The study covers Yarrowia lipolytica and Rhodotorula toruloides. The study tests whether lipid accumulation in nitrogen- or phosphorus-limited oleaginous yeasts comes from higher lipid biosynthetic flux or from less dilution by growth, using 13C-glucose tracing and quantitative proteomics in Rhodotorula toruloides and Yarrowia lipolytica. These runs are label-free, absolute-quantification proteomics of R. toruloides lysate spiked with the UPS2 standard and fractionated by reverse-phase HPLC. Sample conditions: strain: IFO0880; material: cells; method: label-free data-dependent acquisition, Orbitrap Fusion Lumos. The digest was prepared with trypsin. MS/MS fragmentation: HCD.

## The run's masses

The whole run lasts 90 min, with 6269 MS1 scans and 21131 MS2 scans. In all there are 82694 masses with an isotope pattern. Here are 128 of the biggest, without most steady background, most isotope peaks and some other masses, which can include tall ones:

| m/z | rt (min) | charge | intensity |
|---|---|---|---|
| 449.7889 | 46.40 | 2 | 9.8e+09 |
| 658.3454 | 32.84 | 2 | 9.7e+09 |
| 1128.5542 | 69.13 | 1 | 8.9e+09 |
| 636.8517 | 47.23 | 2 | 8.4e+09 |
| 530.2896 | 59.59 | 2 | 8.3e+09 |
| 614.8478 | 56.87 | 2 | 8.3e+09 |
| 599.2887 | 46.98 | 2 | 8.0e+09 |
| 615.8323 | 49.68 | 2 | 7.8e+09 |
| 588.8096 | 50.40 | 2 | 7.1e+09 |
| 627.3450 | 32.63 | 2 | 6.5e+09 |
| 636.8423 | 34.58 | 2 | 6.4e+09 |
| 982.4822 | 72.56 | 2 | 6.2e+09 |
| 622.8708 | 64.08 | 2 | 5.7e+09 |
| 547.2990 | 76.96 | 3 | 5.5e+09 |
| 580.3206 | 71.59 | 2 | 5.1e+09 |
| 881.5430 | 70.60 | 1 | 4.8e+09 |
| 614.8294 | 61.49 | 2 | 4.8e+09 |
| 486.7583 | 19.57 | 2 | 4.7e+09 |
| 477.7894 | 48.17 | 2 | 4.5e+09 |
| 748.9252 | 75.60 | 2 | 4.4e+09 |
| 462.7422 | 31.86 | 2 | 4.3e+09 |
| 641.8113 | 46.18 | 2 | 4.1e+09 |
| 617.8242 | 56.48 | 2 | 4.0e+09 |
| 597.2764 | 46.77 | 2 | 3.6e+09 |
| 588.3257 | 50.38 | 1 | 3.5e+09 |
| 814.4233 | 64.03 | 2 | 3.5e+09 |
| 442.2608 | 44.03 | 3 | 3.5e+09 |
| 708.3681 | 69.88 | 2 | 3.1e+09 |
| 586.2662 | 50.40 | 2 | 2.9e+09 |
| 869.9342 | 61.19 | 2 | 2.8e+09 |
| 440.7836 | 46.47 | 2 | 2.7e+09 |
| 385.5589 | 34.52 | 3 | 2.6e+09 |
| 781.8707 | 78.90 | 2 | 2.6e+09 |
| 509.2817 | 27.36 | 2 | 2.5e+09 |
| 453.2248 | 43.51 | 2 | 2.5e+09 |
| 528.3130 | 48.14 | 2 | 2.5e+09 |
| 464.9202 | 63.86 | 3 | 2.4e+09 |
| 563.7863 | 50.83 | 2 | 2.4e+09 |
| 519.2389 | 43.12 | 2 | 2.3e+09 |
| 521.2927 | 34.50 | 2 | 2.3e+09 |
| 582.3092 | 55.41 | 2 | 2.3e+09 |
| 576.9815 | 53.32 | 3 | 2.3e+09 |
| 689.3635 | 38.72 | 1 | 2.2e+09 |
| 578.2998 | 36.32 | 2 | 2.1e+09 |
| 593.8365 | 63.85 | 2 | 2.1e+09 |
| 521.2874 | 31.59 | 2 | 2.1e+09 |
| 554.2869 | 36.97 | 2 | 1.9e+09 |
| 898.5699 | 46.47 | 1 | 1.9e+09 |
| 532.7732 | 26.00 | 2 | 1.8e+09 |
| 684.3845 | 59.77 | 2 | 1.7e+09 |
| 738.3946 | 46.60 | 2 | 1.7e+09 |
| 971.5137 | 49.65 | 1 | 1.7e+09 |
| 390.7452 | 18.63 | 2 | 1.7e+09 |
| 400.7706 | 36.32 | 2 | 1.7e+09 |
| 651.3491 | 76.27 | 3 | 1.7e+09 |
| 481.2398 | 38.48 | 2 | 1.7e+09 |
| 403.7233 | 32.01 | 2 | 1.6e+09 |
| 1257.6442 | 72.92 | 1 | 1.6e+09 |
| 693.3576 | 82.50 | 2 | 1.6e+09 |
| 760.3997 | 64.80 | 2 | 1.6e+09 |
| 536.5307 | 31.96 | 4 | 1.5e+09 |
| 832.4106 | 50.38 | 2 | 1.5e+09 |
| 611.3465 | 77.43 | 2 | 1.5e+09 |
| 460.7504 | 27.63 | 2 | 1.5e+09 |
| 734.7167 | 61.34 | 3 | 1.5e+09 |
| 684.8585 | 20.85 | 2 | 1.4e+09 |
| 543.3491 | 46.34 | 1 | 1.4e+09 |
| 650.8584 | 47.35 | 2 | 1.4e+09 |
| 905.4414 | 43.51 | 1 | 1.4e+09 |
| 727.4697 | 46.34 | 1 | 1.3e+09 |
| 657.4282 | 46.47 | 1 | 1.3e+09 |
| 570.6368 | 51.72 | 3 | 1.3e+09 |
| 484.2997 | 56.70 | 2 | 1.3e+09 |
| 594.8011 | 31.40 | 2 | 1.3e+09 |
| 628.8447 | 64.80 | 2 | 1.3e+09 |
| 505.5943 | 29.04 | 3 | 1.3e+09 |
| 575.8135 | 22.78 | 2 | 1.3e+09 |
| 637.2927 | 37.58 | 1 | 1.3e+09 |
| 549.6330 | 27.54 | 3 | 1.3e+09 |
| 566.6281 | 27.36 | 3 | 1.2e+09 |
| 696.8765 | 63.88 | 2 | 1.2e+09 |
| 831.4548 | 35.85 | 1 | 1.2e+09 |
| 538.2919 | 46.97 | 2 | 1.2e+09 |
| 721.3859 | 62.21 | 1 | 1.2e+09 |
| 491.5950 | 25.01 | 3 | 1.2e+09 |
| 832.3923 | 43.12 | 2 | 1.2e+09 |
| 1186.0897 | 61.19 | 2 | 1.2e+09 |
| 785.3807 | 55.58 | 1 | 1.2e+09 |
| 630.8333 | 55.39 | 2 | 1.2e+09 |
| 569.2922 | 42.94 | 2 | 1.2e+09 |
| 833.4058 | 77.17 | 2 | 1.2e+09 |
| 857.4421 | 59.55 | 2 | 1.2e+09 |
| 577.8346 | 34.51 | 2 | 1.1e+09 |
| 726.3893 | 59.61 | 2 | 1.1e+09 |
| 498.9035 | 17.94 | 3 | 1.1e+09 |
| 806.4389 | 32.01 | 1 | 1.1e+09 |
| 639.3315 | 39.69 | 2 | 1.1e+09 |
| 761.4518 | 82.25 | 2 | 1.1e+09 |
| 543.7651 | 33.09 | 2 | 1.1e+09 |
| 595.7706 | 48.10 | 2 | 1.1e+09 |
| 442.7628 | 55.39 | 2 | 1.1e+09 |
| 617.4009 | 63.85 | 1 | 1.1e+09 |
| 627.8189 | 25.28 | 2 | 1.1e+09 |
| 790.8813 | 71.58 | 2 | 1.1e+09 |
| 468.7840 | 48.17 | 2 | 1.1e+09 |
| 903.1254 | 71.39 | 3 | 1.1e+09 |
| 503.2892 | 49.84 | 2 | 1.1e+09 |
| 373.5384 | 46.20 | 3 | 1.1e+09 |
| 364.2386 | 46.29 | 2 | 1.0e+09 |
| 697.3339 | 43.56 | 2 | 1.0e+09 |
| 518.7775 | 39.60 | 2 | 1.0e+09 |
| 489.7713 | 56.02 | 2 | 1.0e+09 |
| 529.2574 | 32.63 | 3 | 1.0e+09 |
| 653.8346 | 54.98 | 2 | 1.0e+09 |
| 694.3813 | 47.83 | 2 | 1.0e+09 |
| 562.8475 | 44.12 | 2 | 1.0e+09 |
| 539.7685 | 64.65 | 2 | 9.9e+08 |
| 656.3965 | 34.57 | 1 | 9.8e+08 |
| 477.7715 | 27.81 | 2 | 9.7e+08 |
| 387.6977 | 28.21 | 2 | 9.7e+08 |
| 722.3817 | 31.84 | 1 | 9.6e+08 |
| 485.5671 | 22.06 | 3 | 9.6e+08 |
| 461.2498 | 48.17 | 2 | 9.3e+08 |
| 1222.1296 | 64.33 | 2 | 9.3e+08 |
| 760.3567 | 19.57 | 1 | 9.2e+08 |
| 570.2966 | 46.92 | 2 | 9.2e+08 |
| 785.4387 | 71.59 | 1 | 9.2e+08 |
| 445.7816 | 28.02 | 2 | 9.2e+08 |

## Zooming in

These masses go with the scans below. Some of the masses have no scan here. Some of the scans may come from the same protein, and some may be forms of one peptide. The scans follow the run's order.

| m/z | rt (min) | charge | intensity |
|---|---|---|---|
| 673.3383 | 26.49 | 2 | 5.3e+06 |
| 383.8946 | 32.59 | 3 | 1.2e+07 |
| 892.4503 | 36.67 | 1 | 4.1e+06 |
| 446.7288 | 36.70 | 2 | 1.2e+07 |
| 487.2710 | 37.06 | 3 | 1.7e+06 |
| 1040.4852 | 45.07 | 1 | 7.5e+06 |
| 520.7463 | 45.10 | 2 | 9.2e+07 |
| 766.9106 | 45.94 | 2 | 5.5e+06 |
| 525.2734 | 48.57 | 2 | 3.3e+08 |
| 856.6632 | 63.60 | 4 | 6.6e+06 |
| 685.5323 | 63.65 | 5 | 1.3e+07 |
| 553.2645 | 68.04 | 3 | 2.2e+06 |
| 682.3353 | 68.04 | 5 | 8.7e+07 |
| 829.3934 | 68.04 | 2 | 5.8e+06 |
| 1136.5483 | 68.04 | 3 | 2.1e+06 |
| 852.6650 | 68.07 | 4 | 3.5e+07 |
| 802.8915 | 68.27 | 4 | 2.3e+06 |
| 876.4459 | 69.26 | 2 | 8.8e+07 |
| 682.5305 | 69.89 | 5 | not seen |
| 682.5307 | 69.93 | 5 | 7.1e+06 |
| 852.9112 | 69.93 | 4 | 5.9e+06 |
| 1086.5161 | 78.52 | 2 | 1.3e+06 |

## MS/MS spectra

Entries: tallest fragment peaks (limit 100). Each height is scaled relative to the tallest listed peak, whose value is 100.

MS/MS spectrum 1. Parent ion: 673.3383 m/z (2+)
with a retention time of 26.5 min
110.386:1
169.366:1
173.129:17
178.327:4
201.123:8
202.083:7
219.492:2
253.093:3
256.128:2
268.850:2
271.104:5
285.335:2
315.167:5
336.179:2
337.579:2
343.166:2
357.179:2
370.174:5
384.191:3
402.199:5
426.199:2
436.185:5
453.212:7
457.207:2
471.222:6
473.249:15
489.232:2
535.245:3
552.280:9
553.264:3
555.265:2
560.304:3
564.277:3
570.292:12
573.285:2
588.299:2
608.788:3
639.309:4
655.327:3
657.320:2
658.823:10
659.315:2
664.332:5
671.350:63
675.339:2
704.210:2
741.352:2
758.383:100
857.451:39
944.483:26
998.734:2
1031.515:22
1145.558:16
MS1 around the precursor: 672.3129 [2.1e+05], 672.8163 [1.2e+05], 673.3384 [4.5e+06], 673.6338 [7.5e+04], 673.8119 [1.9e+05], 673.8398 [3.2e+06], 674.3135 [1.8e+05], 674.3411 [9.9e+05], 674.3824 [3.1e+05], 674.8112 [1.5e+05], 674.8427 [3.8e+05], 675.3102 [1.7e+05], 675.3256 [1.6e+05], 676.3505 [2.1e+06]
Top candidate: SLNSSVSPTPNSR - very high, 99%
Fragment ions:
* 173.129 = a2
* 201.123 = b2
* 202.083 = int. NS
* 315.167 = b3
* 336.179 = y6²⁺
* 384.191 = b4-H2O
* 402.199 = b4
* 471.222 = b5-H2O
* 473.249 = y4
* 489.232 = b5
* 560.304 = a6
* 564.277 = y11-H2O²⁺
* 570.292 = b6-H2O
* 573.285 = y11²⁺
* 588.299 = b6
* 657.320 = b7-H2O
* 664.332 = prec-H2O²⁺
* 671.350 = y6
* 675.339 = b7
* 741.352 = y7-NH3
* 758.383 = y7
* 857.451 = y8
* 944.483 = y9
* 1031.515 = y10
* 1145.558 = y11

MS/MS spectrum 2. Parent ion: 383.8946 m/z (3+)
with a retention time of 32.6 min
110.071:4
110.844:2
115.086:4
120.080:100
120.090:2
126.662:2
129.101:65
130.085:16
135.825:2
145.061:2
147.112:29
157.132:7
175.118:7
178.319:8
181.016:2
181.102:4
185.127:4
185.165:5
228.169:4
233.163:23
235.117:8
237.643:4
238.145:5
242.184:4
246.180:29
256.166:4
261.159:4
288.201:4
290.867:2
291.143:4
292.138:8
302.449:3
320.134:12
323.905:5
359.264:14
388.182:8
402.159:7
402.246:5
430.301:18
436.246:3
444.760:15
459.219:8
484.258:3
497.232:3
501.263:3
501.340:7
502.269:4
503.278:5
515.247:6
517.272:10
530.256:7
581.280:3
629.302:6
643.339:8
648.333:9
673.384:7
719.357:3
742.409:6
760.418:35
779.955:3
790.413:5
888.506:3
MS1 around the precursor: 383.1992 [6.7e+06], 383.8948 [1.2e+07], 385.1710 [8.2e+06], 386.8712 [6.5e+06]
Top candidate: FIKSGDAAIVK at M+1 - very high, 99%
Fragment ions:
* 120.080 = imm F
* 129.101 = y1-H2O
* 130.085 = y1-NH3
* 145.061 = int. SG
* 147.112 = y1
* 157.132 = int. AI-CO
* 185.127 = int. AI
* 228.169 = y2-H2O
* 233.163 = a2
* 242.184 = int. IK
* 246.180 = y2
* 256.166 = int. AAI
* 261.159 = b2
* 359.264 = y3
* 388.182 = int. KSGD
* 430.301 = y4
* 436.246 = y9-NH3²⁺
* 444.760 = y9²⁺
* 501.340 = y5
* 648.333 = b6
* 673.384 = y7
* 742.409 = y8-H2O
* 760.418 = y8
* 790.413 = b8
* 888.506 = y9

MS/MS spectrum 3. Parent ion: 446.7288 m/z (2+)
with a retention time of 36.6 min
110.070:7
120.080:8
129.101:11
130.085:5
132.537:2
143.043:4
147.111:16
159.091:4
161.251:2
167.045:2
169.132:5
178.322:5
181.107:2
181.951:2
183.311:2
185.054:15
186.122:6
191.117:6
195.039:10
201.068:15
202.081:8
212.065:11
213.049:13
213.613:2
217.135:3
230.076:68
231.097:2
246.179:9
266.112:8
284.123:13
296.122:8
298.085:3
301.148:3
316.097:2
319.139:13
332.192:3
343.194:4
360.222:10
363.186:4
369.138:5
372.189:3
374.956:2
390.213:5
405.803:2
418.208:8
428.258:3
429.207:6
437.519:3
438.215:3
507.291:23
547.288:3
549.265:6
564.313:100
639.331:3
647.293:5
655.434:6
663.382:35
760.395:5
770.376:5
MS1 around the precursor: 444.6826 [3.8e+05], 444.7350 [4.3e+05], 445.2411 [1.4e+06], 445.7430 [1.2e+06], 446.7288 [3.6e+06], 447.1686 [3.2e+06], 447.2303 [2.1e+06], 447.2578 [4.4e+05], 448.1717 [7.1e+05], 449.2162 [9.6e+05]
Top candidate: DNVGFNVK - very high, 99%
Fragment ions:
* 120.080 = imm F
* 129.101 = y1-H2O
* 130.085 = y1-NH3
* 147.111 = y1
* 202.081 = a2
* 212.065 = b2-H2O
* 213.049 = b2-NH3
* 230.076 = b2
* 246.179 = y2
* 301.148 = a3
* 319.139 = int. GFN
* 332.192 = y6²⁺
* 343.194 = y3-NH3
* 360.222 = y3
* 369.138 = b4-NH3
* 418.208 = int. NVGF
* 438.215 = prec-NH3²⁺
* 507.291 = y4
* 547.288 = y5-NH3
* 564.313 = y5
* 663.382 = y6
* 760.395 = y7-NH3

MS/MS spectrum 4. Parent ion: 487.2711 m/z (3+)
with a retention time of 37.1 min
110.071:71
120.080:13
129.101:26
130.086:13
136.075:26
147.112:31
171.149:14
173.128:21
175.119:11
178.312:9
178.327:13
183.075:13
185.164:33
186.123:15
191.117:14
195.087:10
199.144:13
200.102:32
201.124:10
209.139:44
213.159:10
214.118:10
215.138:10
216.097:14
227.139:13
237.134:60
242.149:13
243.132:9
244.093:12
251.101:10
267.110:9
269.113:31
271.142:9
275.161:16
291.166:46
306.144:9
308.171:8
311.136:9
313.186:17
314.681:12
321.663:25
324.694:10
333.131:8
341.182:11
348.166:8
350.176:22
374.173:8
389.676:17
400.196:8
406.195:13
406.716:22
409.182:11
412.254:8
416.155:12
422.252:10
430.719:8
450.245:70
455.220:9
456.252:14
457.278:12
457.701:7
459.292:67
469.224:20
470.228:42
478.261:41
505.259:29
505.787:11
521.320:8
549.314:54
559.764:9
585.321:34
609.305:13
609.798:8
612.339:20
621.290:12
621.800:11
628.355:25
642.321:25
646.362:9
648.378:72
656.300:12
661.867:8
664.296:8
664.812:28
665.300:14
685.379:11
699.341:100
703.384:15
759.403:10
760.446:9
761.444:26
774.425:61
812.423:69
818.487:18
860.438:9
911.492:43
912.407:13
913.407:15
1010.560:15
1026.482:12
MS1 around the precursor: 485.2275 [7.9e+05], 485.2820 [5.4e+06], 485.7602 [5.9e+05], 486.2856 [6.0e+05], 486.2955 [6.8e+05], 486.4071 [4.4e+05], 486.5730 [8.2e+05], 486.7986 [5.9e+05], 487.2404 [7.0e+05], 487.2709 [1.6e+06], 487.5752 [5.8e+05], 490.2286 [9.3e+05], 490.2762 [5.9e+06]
Top candidate: HVNVVVIGHVDSGK - very high, 99%
Fragment ions:
* 110.071 = imm H
* 129.101 = y1-H2O
* 130.086 = y1-NH3
* 147.112 = y1
* 171.149 = int. VV-CO
* 185.164 = int. VI-CO
* 186.123 = y2-H2O
* 195.087 = y4-NH3²⁺
* 199.144 = int. VV
* 209.139 = a2
* 213.159 = int. VI
* 214.118 = int. VN
* 237.134 = b2
* 275.161 = b5²⁺
* 291.166 = y3
* 308.171 = int. IGH
* 313.186 = int. VNV
* 321.663 = y6²⁺
* 324.694 = b6²⁺
* 350.176 = y7²⁺
* 406.195 = y4
* 406.716 = y8²⁺
* 409.182 = int. GHVD
* 412.254 = int. VNVV
* 422.252 = a4
* 450.245 = b4
* 456.252 = y9²⁺
* 505.259 = y5
* 505.787 = y10²⁺
* 521.320 = a5
* 549.314 = b5
* 585.321 = b11²⁺
* 612.339 = y12²⁺
* 642.321 = y6
* 648.378 = b6
* 661.867 = y13²⁺
* 699.341 = y7
* 812.423 = y8
* 818.487 = b8
* 911.492 = y9
* 1010.560 = y10

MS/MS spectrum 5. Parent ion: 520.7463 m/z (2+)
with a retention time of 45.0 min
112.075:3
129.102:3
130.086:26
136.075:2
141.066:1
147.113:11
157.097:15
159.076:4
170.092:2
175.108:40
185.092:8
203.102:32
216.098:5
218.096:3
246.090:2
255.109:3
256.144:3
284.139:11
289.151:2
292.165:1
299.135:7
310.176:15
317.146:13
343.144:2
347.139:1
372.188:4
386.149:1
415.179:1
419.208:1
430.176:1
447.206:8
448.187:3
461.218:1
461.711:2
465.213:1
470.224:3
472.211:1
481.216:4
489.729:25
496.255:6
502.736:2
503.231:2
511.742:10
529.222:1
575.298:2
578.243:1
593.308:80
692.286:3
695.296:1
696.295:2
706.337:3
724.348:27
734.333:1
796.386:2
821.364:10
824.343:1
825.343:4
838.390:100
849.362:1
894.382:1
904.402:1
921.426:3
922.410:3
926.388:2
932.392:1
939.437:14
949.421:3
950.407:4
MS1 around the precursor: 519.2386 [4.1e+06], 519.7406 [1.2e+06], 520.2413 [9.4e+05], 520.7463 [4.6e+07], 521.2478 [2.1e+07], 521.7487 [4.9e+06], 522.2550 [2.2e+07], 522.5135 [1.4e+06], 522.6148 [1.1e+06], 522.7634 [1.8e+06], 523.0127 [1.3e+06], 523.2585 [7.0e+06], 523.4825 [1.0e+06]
Top candidate: TTNMPWYK - very high, 99%
Fragment ions:
* 129.102 = y1-H2O
* 130.086 = y1-NH3
* 136.075 = imm Y
* 147.113 = y1
* 175.108 = a2
* 185.092 = b2-H2O
* 203.102 = b2
* 216.098 = int. TN
* 218.096 = int. NM-CO
* 246.090 = int. NM
* 256.144 = int. PW-CO
* 284.139 = int. PW
* 289.151 = a3
* 292.165 = y2-H2O
* 299.135 = b3-H2O
* 310.176 = y2
* 317.146 = b3
* 343.144 = int. NMP
* 347.139 = int. TNM
* 415.179 = int. MPW
* 430.176 = b4-H2O
* 447.206 = int. PWY
* 448.187 = b4
* 461.218 = y7-H2O²⁺
* 461.711 = y7-NH3²⁺
* 470.224 = y7²⁺
* 496.255 = y3
* 511.742 = prec-H2O²⁺
* 529.222 = int. NMPW
* 575.298 = y4-H2O
* 578.243 = int. MPWY
* 593.308 = y4
* 724.348 = y5
* 821.364 = y6-NH3
* 838.390 = y6
* 894.382 = b7
* 921.426 = y7-H2O
* 922.410 = y7-NH3
* 939.437 = y7

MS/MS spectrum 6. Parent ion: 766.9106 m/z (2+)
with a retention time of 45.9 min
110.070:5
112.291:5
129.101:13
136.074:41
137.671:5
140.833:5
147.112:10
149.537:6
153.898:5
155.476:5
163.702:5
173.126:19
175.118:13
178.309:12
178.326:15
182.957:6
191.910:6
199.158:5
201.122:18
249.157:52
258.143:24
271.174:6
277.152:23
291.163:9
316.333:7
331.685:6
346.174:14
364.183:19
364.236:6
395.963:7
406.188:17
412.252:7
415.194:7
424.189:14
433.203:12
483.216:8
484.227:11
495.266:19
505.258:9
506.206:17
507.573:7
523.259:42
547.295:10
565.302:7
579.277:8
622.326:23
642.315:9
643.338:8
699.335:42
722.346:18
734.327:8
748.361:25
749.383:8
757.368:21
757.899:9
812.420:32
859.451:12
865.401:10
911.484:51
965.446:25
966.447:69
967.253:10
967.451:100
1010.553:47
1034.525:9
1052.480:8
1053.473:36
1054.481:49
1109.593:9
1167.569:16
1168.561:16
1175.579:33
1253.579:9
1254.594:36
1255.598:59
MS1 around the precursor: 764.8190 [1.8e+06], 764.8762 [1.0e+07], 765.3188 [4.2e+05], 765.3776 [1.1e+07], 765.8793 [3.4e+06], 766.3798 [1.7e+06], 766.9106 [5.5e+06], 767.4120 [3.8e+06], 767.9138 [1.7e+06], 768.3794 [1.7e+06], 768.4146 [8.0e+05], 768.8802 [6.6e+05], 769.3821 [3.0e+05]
Compared with scan 4, the neutral mass is about 73.02 Da heavier. Shared peaks include scan 4's y3, y4, y5, y6, y7, y8, y9 and y10. Shifted by that mass: scan 4's b4 to 523.259 (b5 here), b5 to 622.326 (b6 here).
Top candidate: GH(ox)VNVVVIGHVDSGK - moderate, 70%
Fragment ions:
* 110.070 = imm H
* 129.101 = y1-H2O
* 147.112 = y1
* 291.163 = y3
* 406.188 = y4
* 412.252 = int. VNVV
* 424.189 = b4
* 495.266 = a5
* 505.258 = y5
* 523.259 = b5
* 622.326 = b6
* 642.315 = y6
* 699.335 = y7
* 757.899 = prec-H2O²⁺
* 812.420 = y8
* 911.484 = y9
* 1010.553 = y10

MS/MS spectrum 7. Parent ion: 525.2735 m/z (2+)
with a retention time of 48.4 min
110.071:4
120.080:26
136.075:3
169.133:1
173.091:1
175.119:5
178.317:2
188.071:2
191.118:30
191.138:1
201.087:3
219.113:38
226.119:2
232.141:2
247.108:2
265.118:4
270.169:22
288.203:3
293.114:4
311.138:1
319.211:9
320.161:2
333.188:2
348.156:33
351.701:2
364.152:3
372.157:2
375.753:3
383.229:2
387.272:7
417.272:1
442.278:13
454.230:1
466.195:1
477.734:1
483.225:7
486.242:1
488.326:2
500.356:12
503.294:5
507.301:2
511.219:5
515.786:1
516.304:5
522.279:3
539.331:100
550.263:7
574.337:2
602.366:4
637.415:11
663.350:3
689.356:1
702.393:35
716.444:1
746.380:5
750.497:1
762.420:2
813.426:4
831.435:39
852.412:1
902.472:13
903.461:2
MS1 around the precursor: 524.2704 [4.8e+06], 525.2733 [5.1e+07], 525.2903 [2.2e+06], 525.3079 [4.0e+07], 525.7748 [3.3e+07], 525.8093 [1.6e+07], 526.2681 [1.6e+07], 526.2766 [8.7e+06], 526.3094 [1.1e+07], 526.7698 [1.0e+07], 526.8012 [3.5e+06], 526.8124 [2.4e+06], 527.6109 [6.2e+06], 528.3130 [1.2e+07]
Top candidate: FAEYPPLGR - very high, 99%
Fragment ions:
* 120.080 = imm F
* 136.075 = imm Y
* 173.091 = int. AE-CO
* 175.119 = y1
* 191.118 = a2
* 201.087 = int. AE
* 219.113 = b2
* 232.141 = y2
* 265.118 = int. EY-CO
* 270.169 = y5²⁺
* 293.114 = int. EY
* 320.161 = a3
* 348.156 = b3
* 351.701 = y6²⁺
* 364.152 = int. AEY
* 442.278 = y4
* 483.225 = a4
* 511.219 = b4
* 539.331 = y5
* 702.393 = y6
* 813.426 = y7-H2O
* 831.435 = y7
* 902.472 = y8

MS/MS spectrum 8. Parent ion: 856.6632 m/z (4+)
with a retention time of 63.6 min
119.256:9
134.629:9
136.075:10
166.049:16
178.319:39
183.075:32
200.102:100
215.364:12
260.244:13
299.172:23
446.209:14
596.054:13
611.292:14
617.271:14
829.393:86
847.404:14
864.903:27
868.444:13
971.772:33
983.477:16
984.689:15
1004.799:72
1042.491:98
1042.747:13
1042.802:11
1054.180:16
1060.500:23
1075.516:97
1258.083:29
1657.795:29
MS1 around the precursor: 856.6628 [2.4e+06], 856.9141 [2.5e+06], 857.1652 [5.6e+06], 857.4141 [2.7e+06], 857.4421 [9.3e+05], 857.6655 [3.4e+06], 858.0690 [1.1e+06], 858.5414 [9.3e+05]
Top candidate: AQVIVM(ox)NHPGQIGNGYAPVLDC(nem)HTAHIAC(nem)K - high, 90%
Fragment ions:
* 136.075 = imm Y
* 183.075 = b2-NH3
* 200.102 = b2
* 299.172 = b3
* 446.209 = y3
* 617.271 = y9²⁺
* 829.393 = y13²⁺
* 864.903 = y14²⁺
* 868.444 = y7
* 971.772 = y25³⁺
* 1004.799 = y26³⁺
* 1042.491 = y27³⁺
* 1060.500 = y18²⁺
* 1075.516 = y28³⁺
* 1258.083 = y22²⁺
* 1657.795 = y13

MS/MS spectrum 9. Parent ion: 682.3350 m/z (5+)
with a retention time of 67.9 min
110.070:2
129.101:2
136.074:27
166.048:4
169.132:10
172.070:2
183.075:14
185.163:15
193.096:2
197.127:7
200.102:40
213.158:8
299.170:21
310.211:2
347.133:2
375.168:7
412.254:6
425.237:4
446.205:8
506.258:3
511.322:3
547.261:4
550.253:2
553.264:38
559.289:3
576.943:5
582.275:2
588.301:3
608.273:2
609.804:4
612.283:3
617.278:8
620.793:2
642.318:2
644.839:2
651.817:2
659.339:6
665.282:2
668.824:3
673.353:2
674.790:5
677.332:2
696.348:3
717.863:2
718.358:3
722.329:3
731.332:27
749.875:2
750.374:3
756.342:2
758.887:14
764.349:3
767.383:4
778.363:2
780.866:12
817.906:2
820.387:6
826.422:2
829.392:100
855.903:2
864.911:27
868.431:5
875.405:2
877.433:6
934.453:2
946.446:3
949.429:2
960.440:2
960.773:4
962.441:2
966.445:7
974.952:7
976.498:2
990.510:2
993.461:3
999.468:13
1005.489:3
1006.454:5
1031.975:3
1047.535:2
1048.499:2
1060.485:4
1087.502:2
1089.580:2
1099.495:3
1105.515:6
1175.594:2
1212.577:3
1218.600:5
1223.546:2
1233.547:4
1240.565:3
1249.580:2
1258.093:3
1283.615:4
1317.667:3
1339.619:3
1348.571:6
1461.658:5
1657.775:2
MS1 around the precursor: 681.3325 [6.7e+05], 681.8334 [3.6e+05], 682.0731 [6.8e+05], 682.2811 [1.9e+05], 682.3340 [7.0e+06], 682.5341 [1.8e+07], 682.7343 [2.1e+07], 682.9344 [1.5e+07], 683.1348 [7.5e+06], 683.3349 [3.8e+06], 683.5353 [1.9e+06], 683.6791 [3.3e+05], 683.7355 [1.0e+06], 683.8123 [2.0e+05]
Against scan 8, this peptide measures about 15.99 Da lighter. The peaks in common include that scan's y3, y7, y9²⁺, y13, y13²⁺, y14²⁺, y18²⁺ and y22²⁺. Moved by the same mass, divided by the ion's charge: that scan's y25³⁺ to 966.445, y26³⁺ to 999.468.
Top candidate: AQVIVMNHPGQIGNGYAPVLDC(nem)HTAHIAC(nem)K - very high, 99%
Fragment ions:
* 110.070 = imm H
* 129.101 = y1-H2O
* 136.074 = imm Y
* 169.132 = int. PV-CO
* 172.070 = int. GN
* 183.075 = b2-NH3
* 185.163 = int. VI-CO
* 197.127 = int. PV
* 200.102 = b2
* 213.158 = int. VI
* 299.170 = b3
* 310.211 = int. PVL
* 375.168 = y2
* 412.254 = b4
* 425.237 = int. PVLD
* 446.205 = y3
* 511.322 = b5
* 553.264 = y13³⁺
* 559.289 = y4
* 576.943 = y14³⁺
* 588.301 = b11²⁺
* 608.273 = y9-H2O²⁺
* 617.278 = y9²⁺
* 644.839 = b12²⁺
* 673.353 = b13²⁺
* 674.790 = y10²⁺
* 696.348 = y5
* 722.329 = y11-H2O²⁺
* 731.332 = y11²⁺
* 749.875 = b15-H2O²⁺
* 750.374 = b15-H2O²⁺ isotope
* 758.887 = b15²⁺
* 767.383 = y6
* 780.866 = y12²⁺
* 820.387 = y13-H2O²⁺
* 829.392 = y13²⁺
* 855.903 = y14-H2O²⁺
* 864.911 = y14²⁺
* 868.431 = y7
* 946.446 = y15²⁺
* 966.445 = y25³⁺
* 974.952 = y16²⁺
* 990.510 = b9
* 999.468 = y26³⁺
* 1005.489 = y8
* 1031.975 = y17²⁺
* 1047.535 = b10
* 1060.485 = y18²⁺
* 1175.594 = b11
* 1233.547 = y9
* 1249.580 = y22-NH3²⁺
* 1258.093 = y22²⁺
* 1348.571 = y10
* 1461.658 = y11
* 1657.775 = y13

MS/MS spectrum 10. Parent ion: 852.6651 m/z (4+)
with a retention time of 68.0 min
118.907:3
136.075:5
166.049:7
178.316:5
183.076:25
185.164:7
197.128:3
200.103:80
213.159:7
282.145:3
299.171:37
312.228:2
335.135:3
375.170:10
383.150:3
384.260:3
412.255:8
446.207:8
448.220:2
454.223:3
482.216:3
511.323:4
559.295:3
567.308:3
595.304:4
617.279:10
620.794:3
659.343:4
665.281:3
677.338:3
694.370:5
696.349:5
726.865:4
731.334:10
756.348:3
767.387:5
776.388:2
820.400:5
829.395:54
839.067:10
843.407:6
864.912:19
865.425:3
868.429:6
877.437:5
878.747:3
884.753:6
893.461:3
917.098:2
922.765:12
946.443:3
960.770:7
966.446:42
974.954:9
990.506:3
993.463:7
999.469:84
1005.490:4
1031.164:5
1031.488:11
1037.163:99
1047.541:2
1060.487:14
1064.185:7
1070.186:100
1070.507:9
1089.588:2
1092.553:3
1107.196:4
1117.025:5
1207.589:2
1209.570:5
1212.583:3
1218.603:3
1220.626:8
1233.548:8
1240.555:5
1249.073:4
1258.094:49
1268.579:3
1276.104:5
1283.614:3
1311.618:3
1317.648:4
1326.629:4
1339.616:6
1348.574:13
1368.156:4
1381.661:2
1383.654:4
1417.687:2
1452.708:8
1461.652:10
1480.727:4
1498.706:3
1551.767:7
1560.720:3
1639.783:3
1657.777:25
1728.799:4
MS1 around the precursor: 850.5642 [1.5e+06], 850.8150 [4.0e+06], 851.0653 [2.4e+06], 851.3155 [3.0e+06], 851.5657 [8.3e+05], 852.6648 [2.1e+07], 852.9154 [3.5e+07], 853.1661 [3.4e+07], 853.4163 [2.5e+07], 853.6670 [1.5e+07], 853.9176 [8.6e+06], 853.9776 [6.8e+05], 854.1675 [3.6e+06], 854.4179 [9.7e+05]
The same neutral mass as scan 9, in a different charge state and at about the same time. The peaks in common include that scan's y13²⁺, y14²⁺, y15²⁺, y16²⁺, y18²⁺, y22²⁺, y25³⁺ and y26³⁺.
Top candidate: AQVIVMNHPGQIGNGYAPVLDC(nem)HTAHIAC(nem)K - very high, 99%
Fragment ions:
* 136.075 = imm Y
* 183.076 = b2-NH3
* 185.164 = int. VI-CO
* 197.128 = int. PV
* 200.103 = b2
* 213.159 = int. VI
* 282.145 = b3-NH3
* 299.171 = b3
* 312.228 = int. VIV
* 335.135 = int. NGY
* 375.170 = y2
* 383.150 = int. MNH
* 384.260 = a4
* 412.255 = b4
* 446.207 = y3
* 482.216 = int. VMNH
* 511.323 = b5
* 559.295 = y4
* 617.279 = y9²⁺
* 696.349 = y5
* 731.334 = y11²⁺
* 767.387 = y6
* 829.395 = y13²⁺
* 839.067 = y22³⁺
* 864.912 = y14²⁺
* 868.429 = y7
* 884.753 = y23³⁺
* 893.461 = b8
* 922.765 = y24³⁺
* 946.443 = y15²⁺
* 966.446 = y25³⁺
* 974.954 = y16²⁺
* 999.469 = y26³⁺
* 1005.490 = y8
* 1037.163 = y27³⁺
* 1047.541 = b10
* 1060.487 = y18²⁺
* 1070.186 = y28³⁺
* 1117.025 = y19²⁺
* 1209.570 = y21²⁺
* 1233.548 = y9
* 1258.094 = y22²⁺
* 1326.629 = y23²⁺
* 1348.574 = y10
* 1383.654 = y24²⁺
* 1461.652 = y11
* 1498.706 = y26²⁺
* 1560.720 = y12
* 1639.783 = y13-H2O
* 1657.777 = y13

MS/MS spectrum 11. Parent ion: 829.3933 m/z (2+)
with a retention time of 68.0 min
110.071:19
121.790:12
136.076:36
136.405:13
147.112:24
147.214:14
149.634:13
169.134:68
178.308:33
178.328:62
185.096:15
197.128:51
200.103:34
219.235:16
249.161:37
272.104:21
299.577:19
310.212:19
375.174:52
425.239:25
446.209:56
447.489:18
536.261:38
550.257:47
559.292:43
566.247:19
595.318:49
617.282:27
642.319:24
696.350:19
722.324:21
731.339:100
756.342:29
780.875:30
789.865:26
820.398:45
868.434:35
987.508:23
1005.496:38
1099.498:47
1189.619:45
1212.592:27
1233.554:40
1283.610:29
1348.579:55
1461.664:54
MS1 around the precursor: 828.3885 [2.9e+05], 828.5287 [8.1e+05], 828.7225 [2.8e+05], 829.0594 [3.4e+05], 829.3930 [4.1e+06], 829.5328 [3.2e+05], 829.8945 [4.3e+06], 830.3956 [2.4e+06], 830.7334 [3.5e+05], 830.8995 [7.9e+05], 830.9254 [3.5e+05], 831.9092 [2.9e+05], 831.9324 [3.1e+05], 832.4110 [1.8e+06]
Relative to scan 10, this peptide measures about 1749.86 Da lighter. The two peak together, so the shorter may have broken off the longer in the ion source. Shared peaks include scan 10's y5, y7, y8, y9, y9²⁺, y10, y11 and y11²⁺.
Top candidate: PVLDC(nem)HTAHIAC(nem)K - very high, 99%
Fragment ions:
* 110.071 = imm H
* 147.112 = y1
* 169.134 = a2
* 197.128 = b2
* 310.212 = b3
* 375.174 = y2
* 425.239 = b4
* 446.209 = y3
* 550.257 = b9²⁺
* 559.292 = y4
* 617.282 = y9²⁺
* 642.319 = b11²⁺
* 696.350 = y5
* 722.324 = y11-H2O²⁺
* 731.339 = y11²⁺
* 756.342 = b12²⁺
* 780.875 = y12²⁺
* 820.398 = prec-H2O²⁺
* 868.434 = y7
* 1005.496 = y8
* 1099.498 = b9
* 1212.592 = b10
* 1233.554 = y9
* 1283.610 = b11
* 1348.579 = y10
* 1461.664 = y11

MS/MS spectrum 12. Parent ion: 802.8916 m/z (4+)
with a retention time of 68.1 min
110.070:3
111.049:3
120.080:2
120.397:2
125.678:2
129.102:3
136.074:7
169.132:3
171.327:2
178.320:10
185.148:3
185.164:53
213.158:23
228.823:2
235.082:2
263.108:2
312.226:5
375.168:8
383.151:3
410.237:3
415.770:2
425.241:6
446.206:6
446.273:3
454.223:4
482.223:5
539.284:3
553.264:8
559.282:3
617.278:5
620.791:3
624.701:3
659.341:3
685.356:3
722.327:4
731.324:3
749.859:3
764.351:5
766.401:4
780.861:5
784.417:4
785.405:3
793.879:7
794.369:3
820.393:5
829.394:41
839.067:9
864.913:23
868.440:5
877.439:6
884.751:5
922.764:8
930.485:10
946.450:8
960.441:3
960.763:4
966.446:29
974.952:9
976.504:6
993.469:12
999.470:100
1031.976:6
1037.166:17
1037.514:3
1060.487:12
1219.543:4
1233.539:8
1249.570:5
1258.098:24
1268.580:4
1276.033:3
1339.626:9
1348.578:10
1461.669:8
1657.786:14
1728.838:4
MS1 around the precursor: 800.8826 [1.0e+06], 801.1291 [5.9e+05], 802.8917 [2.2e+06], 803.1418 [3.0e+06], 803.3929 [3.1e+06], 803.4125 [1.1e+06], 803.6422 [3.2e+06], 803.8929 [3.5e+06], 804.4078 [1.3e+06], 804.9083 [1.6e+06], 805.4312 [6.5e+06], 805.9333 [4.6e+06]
Against scan 10, this peptide measures about 199.09 Da lighter. The peaks in common include scan 10's y18²⁺, y22²⁺, y22³⁺, y23³⁺, y24³⁺, y25³⁺, y26³⁺ and y27³⁺. Shifted by that mass: that scan's b4 to 213.158 (b2 here), b5 to 312.226 (b3 here).
Top candidate: VIVMNHPGQIGNGYAPVLDC(nem)HTAHIAC(nem)K - very high, 99%
Fragment ions:
* 110.070 = imm H
* 129.102 = y1-H2O
* 136.074 = imm Y
* 185.164 = a2
* 213.158 = b2
* 312.226 = b3
* 375.168 = y2
* 383.151 = int. MNH
* 425.241 = int. PVLD
* 446.206 = y3
* 553.264 = y13³⁺
* 559.282 = y4
* 617.278 = y9²⁺
* 659.341 = b13²⁺
* 722.327 = y11-H2O²⁺
* 731.324 = y11²⁺
* 749.859 = y26⁴⁺
* 780.861 = y12²⁺
* 820.393 = y13-H2O²⁺
* 829.394 = y13²⁺
* 839.067 = y22³⁺
* 864.913 = y14²⁺
* 868.440 = y7
* 884.751 = y23³⁺
* 922.764 = y24³⁺
* 946.450 = y15²⁺
* 966.446 = y25³⁺
* 974.952 = y16²⁺
* 976.504 = b9
* 999.470 = y26³⁺
* 1031.976 = y17²⁺
* 1037.166 = y27³⁺
* 1060.487 = y18²⁺
* 1233.539 = y9
* 1249.570 = y22-NH3²⁺
* 1258.098 = y22²⁺
* 1348.578 = y10
* 1461.669 = y11
* 1657.786 = y13
* 1728.838 = y14

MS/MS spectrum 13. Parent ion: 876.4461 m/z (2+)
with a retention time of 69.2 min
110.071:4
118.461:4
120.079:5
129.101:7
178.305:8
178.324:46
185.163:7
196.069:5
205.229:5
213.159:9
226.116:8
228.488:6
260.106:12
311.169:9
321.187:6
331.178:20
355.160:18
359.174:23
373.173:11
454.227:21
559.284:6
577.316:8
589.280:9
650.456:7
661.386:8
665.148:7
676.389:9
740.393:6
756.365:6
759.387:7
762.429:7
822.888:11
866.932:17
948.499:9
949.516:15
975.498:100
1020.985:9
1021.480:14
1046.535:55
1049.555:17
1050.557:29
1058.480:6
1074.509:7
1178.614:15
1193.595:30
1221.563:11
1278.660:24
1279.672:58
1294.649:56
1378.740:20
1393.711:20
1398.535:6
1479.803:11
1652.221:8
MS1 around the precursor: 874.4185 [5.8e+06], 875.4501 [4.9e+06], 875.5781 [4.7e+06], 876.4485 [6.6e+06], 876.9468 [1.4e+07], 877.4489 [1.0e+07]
Top candidate: AGMVVTFAPSN(deam)VTTEVK - high, 95%
Fragment ions:
* 120.079 = imm F
* 129.101 = y1-H2O
* 260.106 = b3
* 331.178 = a4
* 359.174 = b4
* 559.284 = b6
* 577.316 = y5
* 676.389 = y6
* 759.387 = b8-H2O
* 975.498 = y9
* 1046.535 = y10
* 1058.480 = b11-H2O
* 1193.595 = y11
* 1294.649 = y12
* 1393.711 = y13

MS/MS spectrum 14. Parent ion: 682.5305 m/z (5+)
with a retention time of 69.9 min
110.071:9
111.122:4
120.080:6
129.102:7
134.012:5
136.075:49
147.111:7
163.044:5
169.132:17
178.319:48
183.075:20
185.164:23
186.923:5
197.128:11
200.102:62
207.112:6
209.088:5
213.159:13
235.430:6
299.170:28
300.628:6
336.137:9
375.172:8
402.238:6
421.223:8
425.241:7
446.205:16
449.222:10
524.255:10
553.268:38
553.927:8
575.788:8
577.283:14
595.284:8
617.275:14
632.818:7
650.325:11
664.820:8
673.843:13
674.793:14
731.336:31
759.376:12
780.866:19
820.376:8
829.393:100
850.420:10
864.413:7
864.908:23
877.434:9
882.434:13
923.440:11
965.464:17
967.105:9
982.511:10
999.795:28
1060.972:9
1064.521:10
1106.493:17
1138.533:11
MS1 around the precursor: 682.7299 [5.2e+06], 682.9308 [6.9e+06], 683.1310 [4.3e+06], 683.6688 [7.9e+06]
Relative to scan 9, this peptide measures about 0.98 Da heavier. The peaks in common include scan 9's y3, y9²⁺, y10²⁺, y11²⁺, y12²⁺, y13²⁺, y13³⁺ and y14²⁺. Shifted by that mass, divided by the ion's charge: scan 9's b15²⁺ to 759.376, y18²⁺ to 1060.972, y26³⁺ to 999.795.
Top candidate: AQVIVMNHPGQIGN(deam)GYAPVLDC(nem)HTAHIAC(nem)K - low, 60% or AQVIVMN(deam)HPGQIGNGYAPVLDC(nem)HTAHIAC(nem)K - very low, 10%
Too few site-determining ions to place the modification firmly.
Fragment ions (first sequence):
* 110.071 = imm H
* 129.102 = y1-H2O
* 136.075 = imm Y
* 147.111 = y1
* 169.132 = int. PV-CO
* 183.075 = b2-NH3
* 185.164 = int. VI-CO
* 197.128 = int. PV
* 200.102 = b2
* 213.159 = int. VI
* 299.170 = b3
* 375.172 = y2
* 425.241 = int. PVLD
* 446.205 = y3
* 553.268 = y13³⁺
* 617.275 = y9²⁺
* 674.793 = y10²⁺
* 731.336 = y11²⁺
* 759.376 = b15²⁺
* 780.866 = y12²⁺
* 820.376 = y13-H2O²⁺
* 829.393 = y13²⁺
* 850.420 = y7-H2O
* 864.908 = y14²⁺
* 999.795 = y26³⁺
* 1060.972 = y18²⁺

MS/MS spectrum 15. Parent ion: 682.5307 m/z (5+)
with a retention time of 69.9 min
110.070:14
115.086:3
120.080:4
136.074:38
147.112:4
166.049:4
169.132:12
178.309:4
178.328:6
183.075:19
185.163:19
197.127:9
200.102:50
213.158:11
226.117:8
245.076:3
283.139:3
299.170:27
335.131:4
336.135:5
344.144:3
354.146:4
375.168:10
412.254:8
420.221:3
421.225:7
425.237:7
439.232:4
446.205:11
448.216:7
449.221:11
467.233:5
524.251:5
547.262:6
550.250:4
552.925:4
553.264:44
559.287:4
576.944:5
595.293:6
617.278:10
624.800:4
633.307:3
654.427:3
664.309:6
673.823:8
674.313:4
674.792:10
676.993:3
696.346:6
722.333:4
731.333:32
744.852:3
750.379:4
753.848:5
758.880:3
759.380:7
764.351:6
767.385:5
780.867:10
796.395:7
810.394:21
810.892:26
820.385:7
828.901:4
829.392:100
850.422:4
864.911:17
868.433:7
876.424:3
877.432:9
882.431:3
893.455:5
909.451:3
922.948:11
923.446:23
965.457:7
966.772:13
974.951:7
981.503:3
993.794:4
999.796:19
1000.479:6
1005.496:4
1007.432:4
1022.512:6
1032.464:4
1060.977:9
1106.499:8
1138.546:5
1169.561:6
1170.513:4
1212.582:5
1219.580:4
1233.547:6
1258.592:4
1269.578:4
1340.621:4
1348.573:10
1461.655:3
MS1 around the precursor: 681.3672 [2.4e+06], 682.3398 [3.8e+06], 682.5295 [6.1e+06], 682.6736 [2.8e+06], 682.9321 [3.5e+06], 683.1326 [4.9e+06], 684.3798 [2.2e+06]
Relative to scan 9, this peptide measures about 0.98 Da heavier. Shared peaks include scan 9's y11, y11²⁺, y12²⁺, y13²⁺, y13³⁺, y14²⁺, y14³⁺ and y16²⁺. Moved by the same mass, divided by the ion's charge: that scan's b15²⁺ to 759.380, y17²⁺ to 1032.464, y18²⁺ to 1060.977, y22²⁺ to 1258.592, y25³⁺ to 966.772.
Top candidate: AQVIVMNHPGQIGN(deam)GYAPVLDC(nem)HTAHIAC(nem)K - very high, 98%
Fragment ions:
* 110.070 = imm H
* 136.074 = imm Y
* 147.112 = y1
* 169.132 = int. PV-CO
* 183.075 = b2-NH3
* 185.163 = int. VI-CO
* 197.127 = int. PV
* 200.102 = b2
* 213.158 = int. VI
* 283.139 = int. PGQ
* 299.170 = b3
* 375.168 = y2
* 412.254 = b4
* 425.237 = int. PVLD
* 446.205 = y3
* 553.264 = y13³⁺
* 559.287 = y4
* 576.944 = y14³⁺
* 617.278 = y9²⁺
* 674.792 = y10²⁺
* 696.346 = y5
* 722.333 = y11-H2O²⁺
* 731.333 = y11²⁺
* 750.379 = b15-H2O²⁺
* 759.380 = b15²⁺
* 767.385 = y6
* 780.867 = y12²⁺
* 820.385 = y13-H2O²⁺
* 829.392 = y13²⁺
* 850.422 = y7-H2O
* 864.911 = y14²⁺
* 868.433 = y7
* 876.424 = b17²⁺
* 893.455 = b8
* 966.772 = y25³⁺
* 974.951 = y16²⁺
* 999.796 = y26³⁺
* 1005.496 = y8
* 1022.512 = b20-NH3²⁺
* 1032.464 = y17²⁺
* 1060.977 = y18²⁺
* 1233.547 = y9
* 1258.592 = y22²⁺
* 1348.573 = y10
* 1461.655 = y11

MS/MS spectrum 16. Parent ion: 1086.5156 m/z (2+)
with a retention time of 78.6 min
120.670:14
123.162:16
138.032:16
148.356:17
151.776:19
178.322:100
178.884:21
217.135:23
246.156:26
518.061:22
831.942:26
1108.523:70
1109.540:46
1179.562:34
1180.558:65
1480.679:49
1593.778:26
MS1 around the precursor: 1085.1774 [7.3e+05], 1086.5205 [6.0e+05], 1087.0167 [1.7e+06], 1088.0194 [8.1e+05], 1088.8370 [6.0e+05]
Top candidate: MLFSTLDNAADAELAAYEAR - low, 60%
Fragment ions:
* 217.135 = a2
* 246.156 = y2
* 1108.523 = y10
* 1179.562 = y11

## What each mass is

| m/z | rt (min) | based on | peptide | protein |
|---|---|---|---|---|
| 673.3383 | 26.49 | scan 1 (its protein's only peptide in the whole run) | SLNSSVSPTPNSR | Arrestin-like N-terminal domain-containing protein (A0A2T0AH72) (rests on one peptide) |
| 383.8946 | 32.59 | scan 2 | FIKSGDAAIVK at M+1 | Elongation factor 1-alpha (A0A2T0AH02) |
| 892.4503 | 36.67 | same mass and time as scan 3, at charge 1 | DNVGFNVK | Elongation factor 1-alpha (A0A2T0AH02) |
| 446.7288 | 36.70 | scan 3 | DNVGFNVK | Elongation factor 1-alpha (A0A2T0AH02) |
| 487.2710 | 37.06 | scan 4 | HVNVVVIGHVDSGK | Elongation factor 1-alpha (A0A2T0AH02) |
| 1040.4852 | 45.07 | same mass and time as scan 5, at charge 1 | TTNMPWYK | Elongation factor 1-alpha (A0A2T0AH02) |
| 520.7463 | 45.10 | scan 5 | TTNMPWYK | Elongation factor 1-alpha (A0A2T0AH02) |
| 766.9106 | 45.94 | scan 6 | GH(ox)VNVVVIGHVDSGK (uncertain) | Elongation factor 1-alpha (A0A2T0AH02), if the peptide is right |
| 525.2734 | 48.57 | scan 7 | FAEYPPLGR | Elongation factor 1-alpha (A0A2T0AH02) |
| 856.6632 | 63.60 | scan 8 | AQVIVM(ox)NHPGQIGNGYAPVLDC(nem)HTAHIAC(nem)K | Elongation factor 1-alpha (A0A2T0AH02) |
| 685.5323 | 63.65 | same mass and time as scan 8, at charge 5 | AQVIVM(ox)NHPGQIGNGYAPVLDC(nem)HTAHIAC(nem)K | Elongation factor 1-alpha (A0A2T0AH02) |
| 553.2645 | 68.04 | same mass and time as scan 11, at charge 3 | PVLDC(nem)HTAHIAC(nem)K | Elongation factor 1-alpha (A0A2T0AH02) |
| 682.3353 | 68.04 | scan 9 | AQVIVMNHPGQIGNGYAPVLDC(nem)HTAHIAC(nem)K | Elongation factor 1-alpha (A0A2T0AH02) |
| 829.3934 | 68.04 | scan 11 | PVLDC(nem)HTAHIAC(nem)K | Elongation factor 1-alpha (A0A2T0AH02) |
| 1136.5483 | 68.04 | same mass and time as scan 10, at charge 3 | AQVIVMNHPGQIGNGYAPVLDC(nem)HTAHIAC(nem)K | Elongation factor 1-alpha (A0A2T0AH02) |
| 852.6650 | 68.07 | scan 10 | AQVIVMNHPGQIGNGYAPVLDC(nem)HTAHIAC(nem)K | Elongation factor 1-alpha (A0A2T0AH02) |
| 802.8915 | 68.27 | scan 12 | VIVMNHPGQIGNGYAPVLDC(nem)HTAHIAC(nem)K | Elongation factor 1-alpha (A0A2T0AH02) |
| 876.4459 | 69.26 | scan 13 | AGMVVTFAPSN(deam)VTTEVK | Elongation factor 1-alpha (A0A2T0AH02) |
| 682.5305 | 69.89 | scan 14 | AQVIVMNHPGQIGN(deam)GYAPVLDC(nem)HTAHIAC(nem)K (uncertain) | Elongation factor 1-alpha (A0A2T0AH02), if the peptide is right |
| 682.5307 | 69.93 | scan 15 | AQVIVMNHPGQIGN(deam)GYAPVLDC(nem)HTAHIAC(nem)K | Elongation factor 1-alpha (A0A2T0AH02) |
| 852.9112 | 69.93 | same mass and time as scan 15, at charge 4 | AQVIVMNHPGQIGN(deam)GYAPVLDC(nem)HTAHIAC(nem)K | Elongation factor 1-alpha (A0A2T0AH02) |
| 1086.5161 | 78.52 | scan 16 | MLFSTLDNAADAELAAYEAR (uncertain) | Glycoside hydrolase superfamily (A0A2T0AJ65), if the peptide is right |

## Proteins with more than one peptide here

- Scans 2, 3, 4, 5, 7, 8, 9, 10, 11, 12, 13 and 15: 9 peptides of Elongation factor 1-alpha (AAT19DRAFT_12693, A0A2T0AH02). These scans cover residues 7-20, 203-210, 272-288, 304-311, 340-369, 391-401 and 413-421 of its 461 residues. Scans 6 and 14 may belong here too.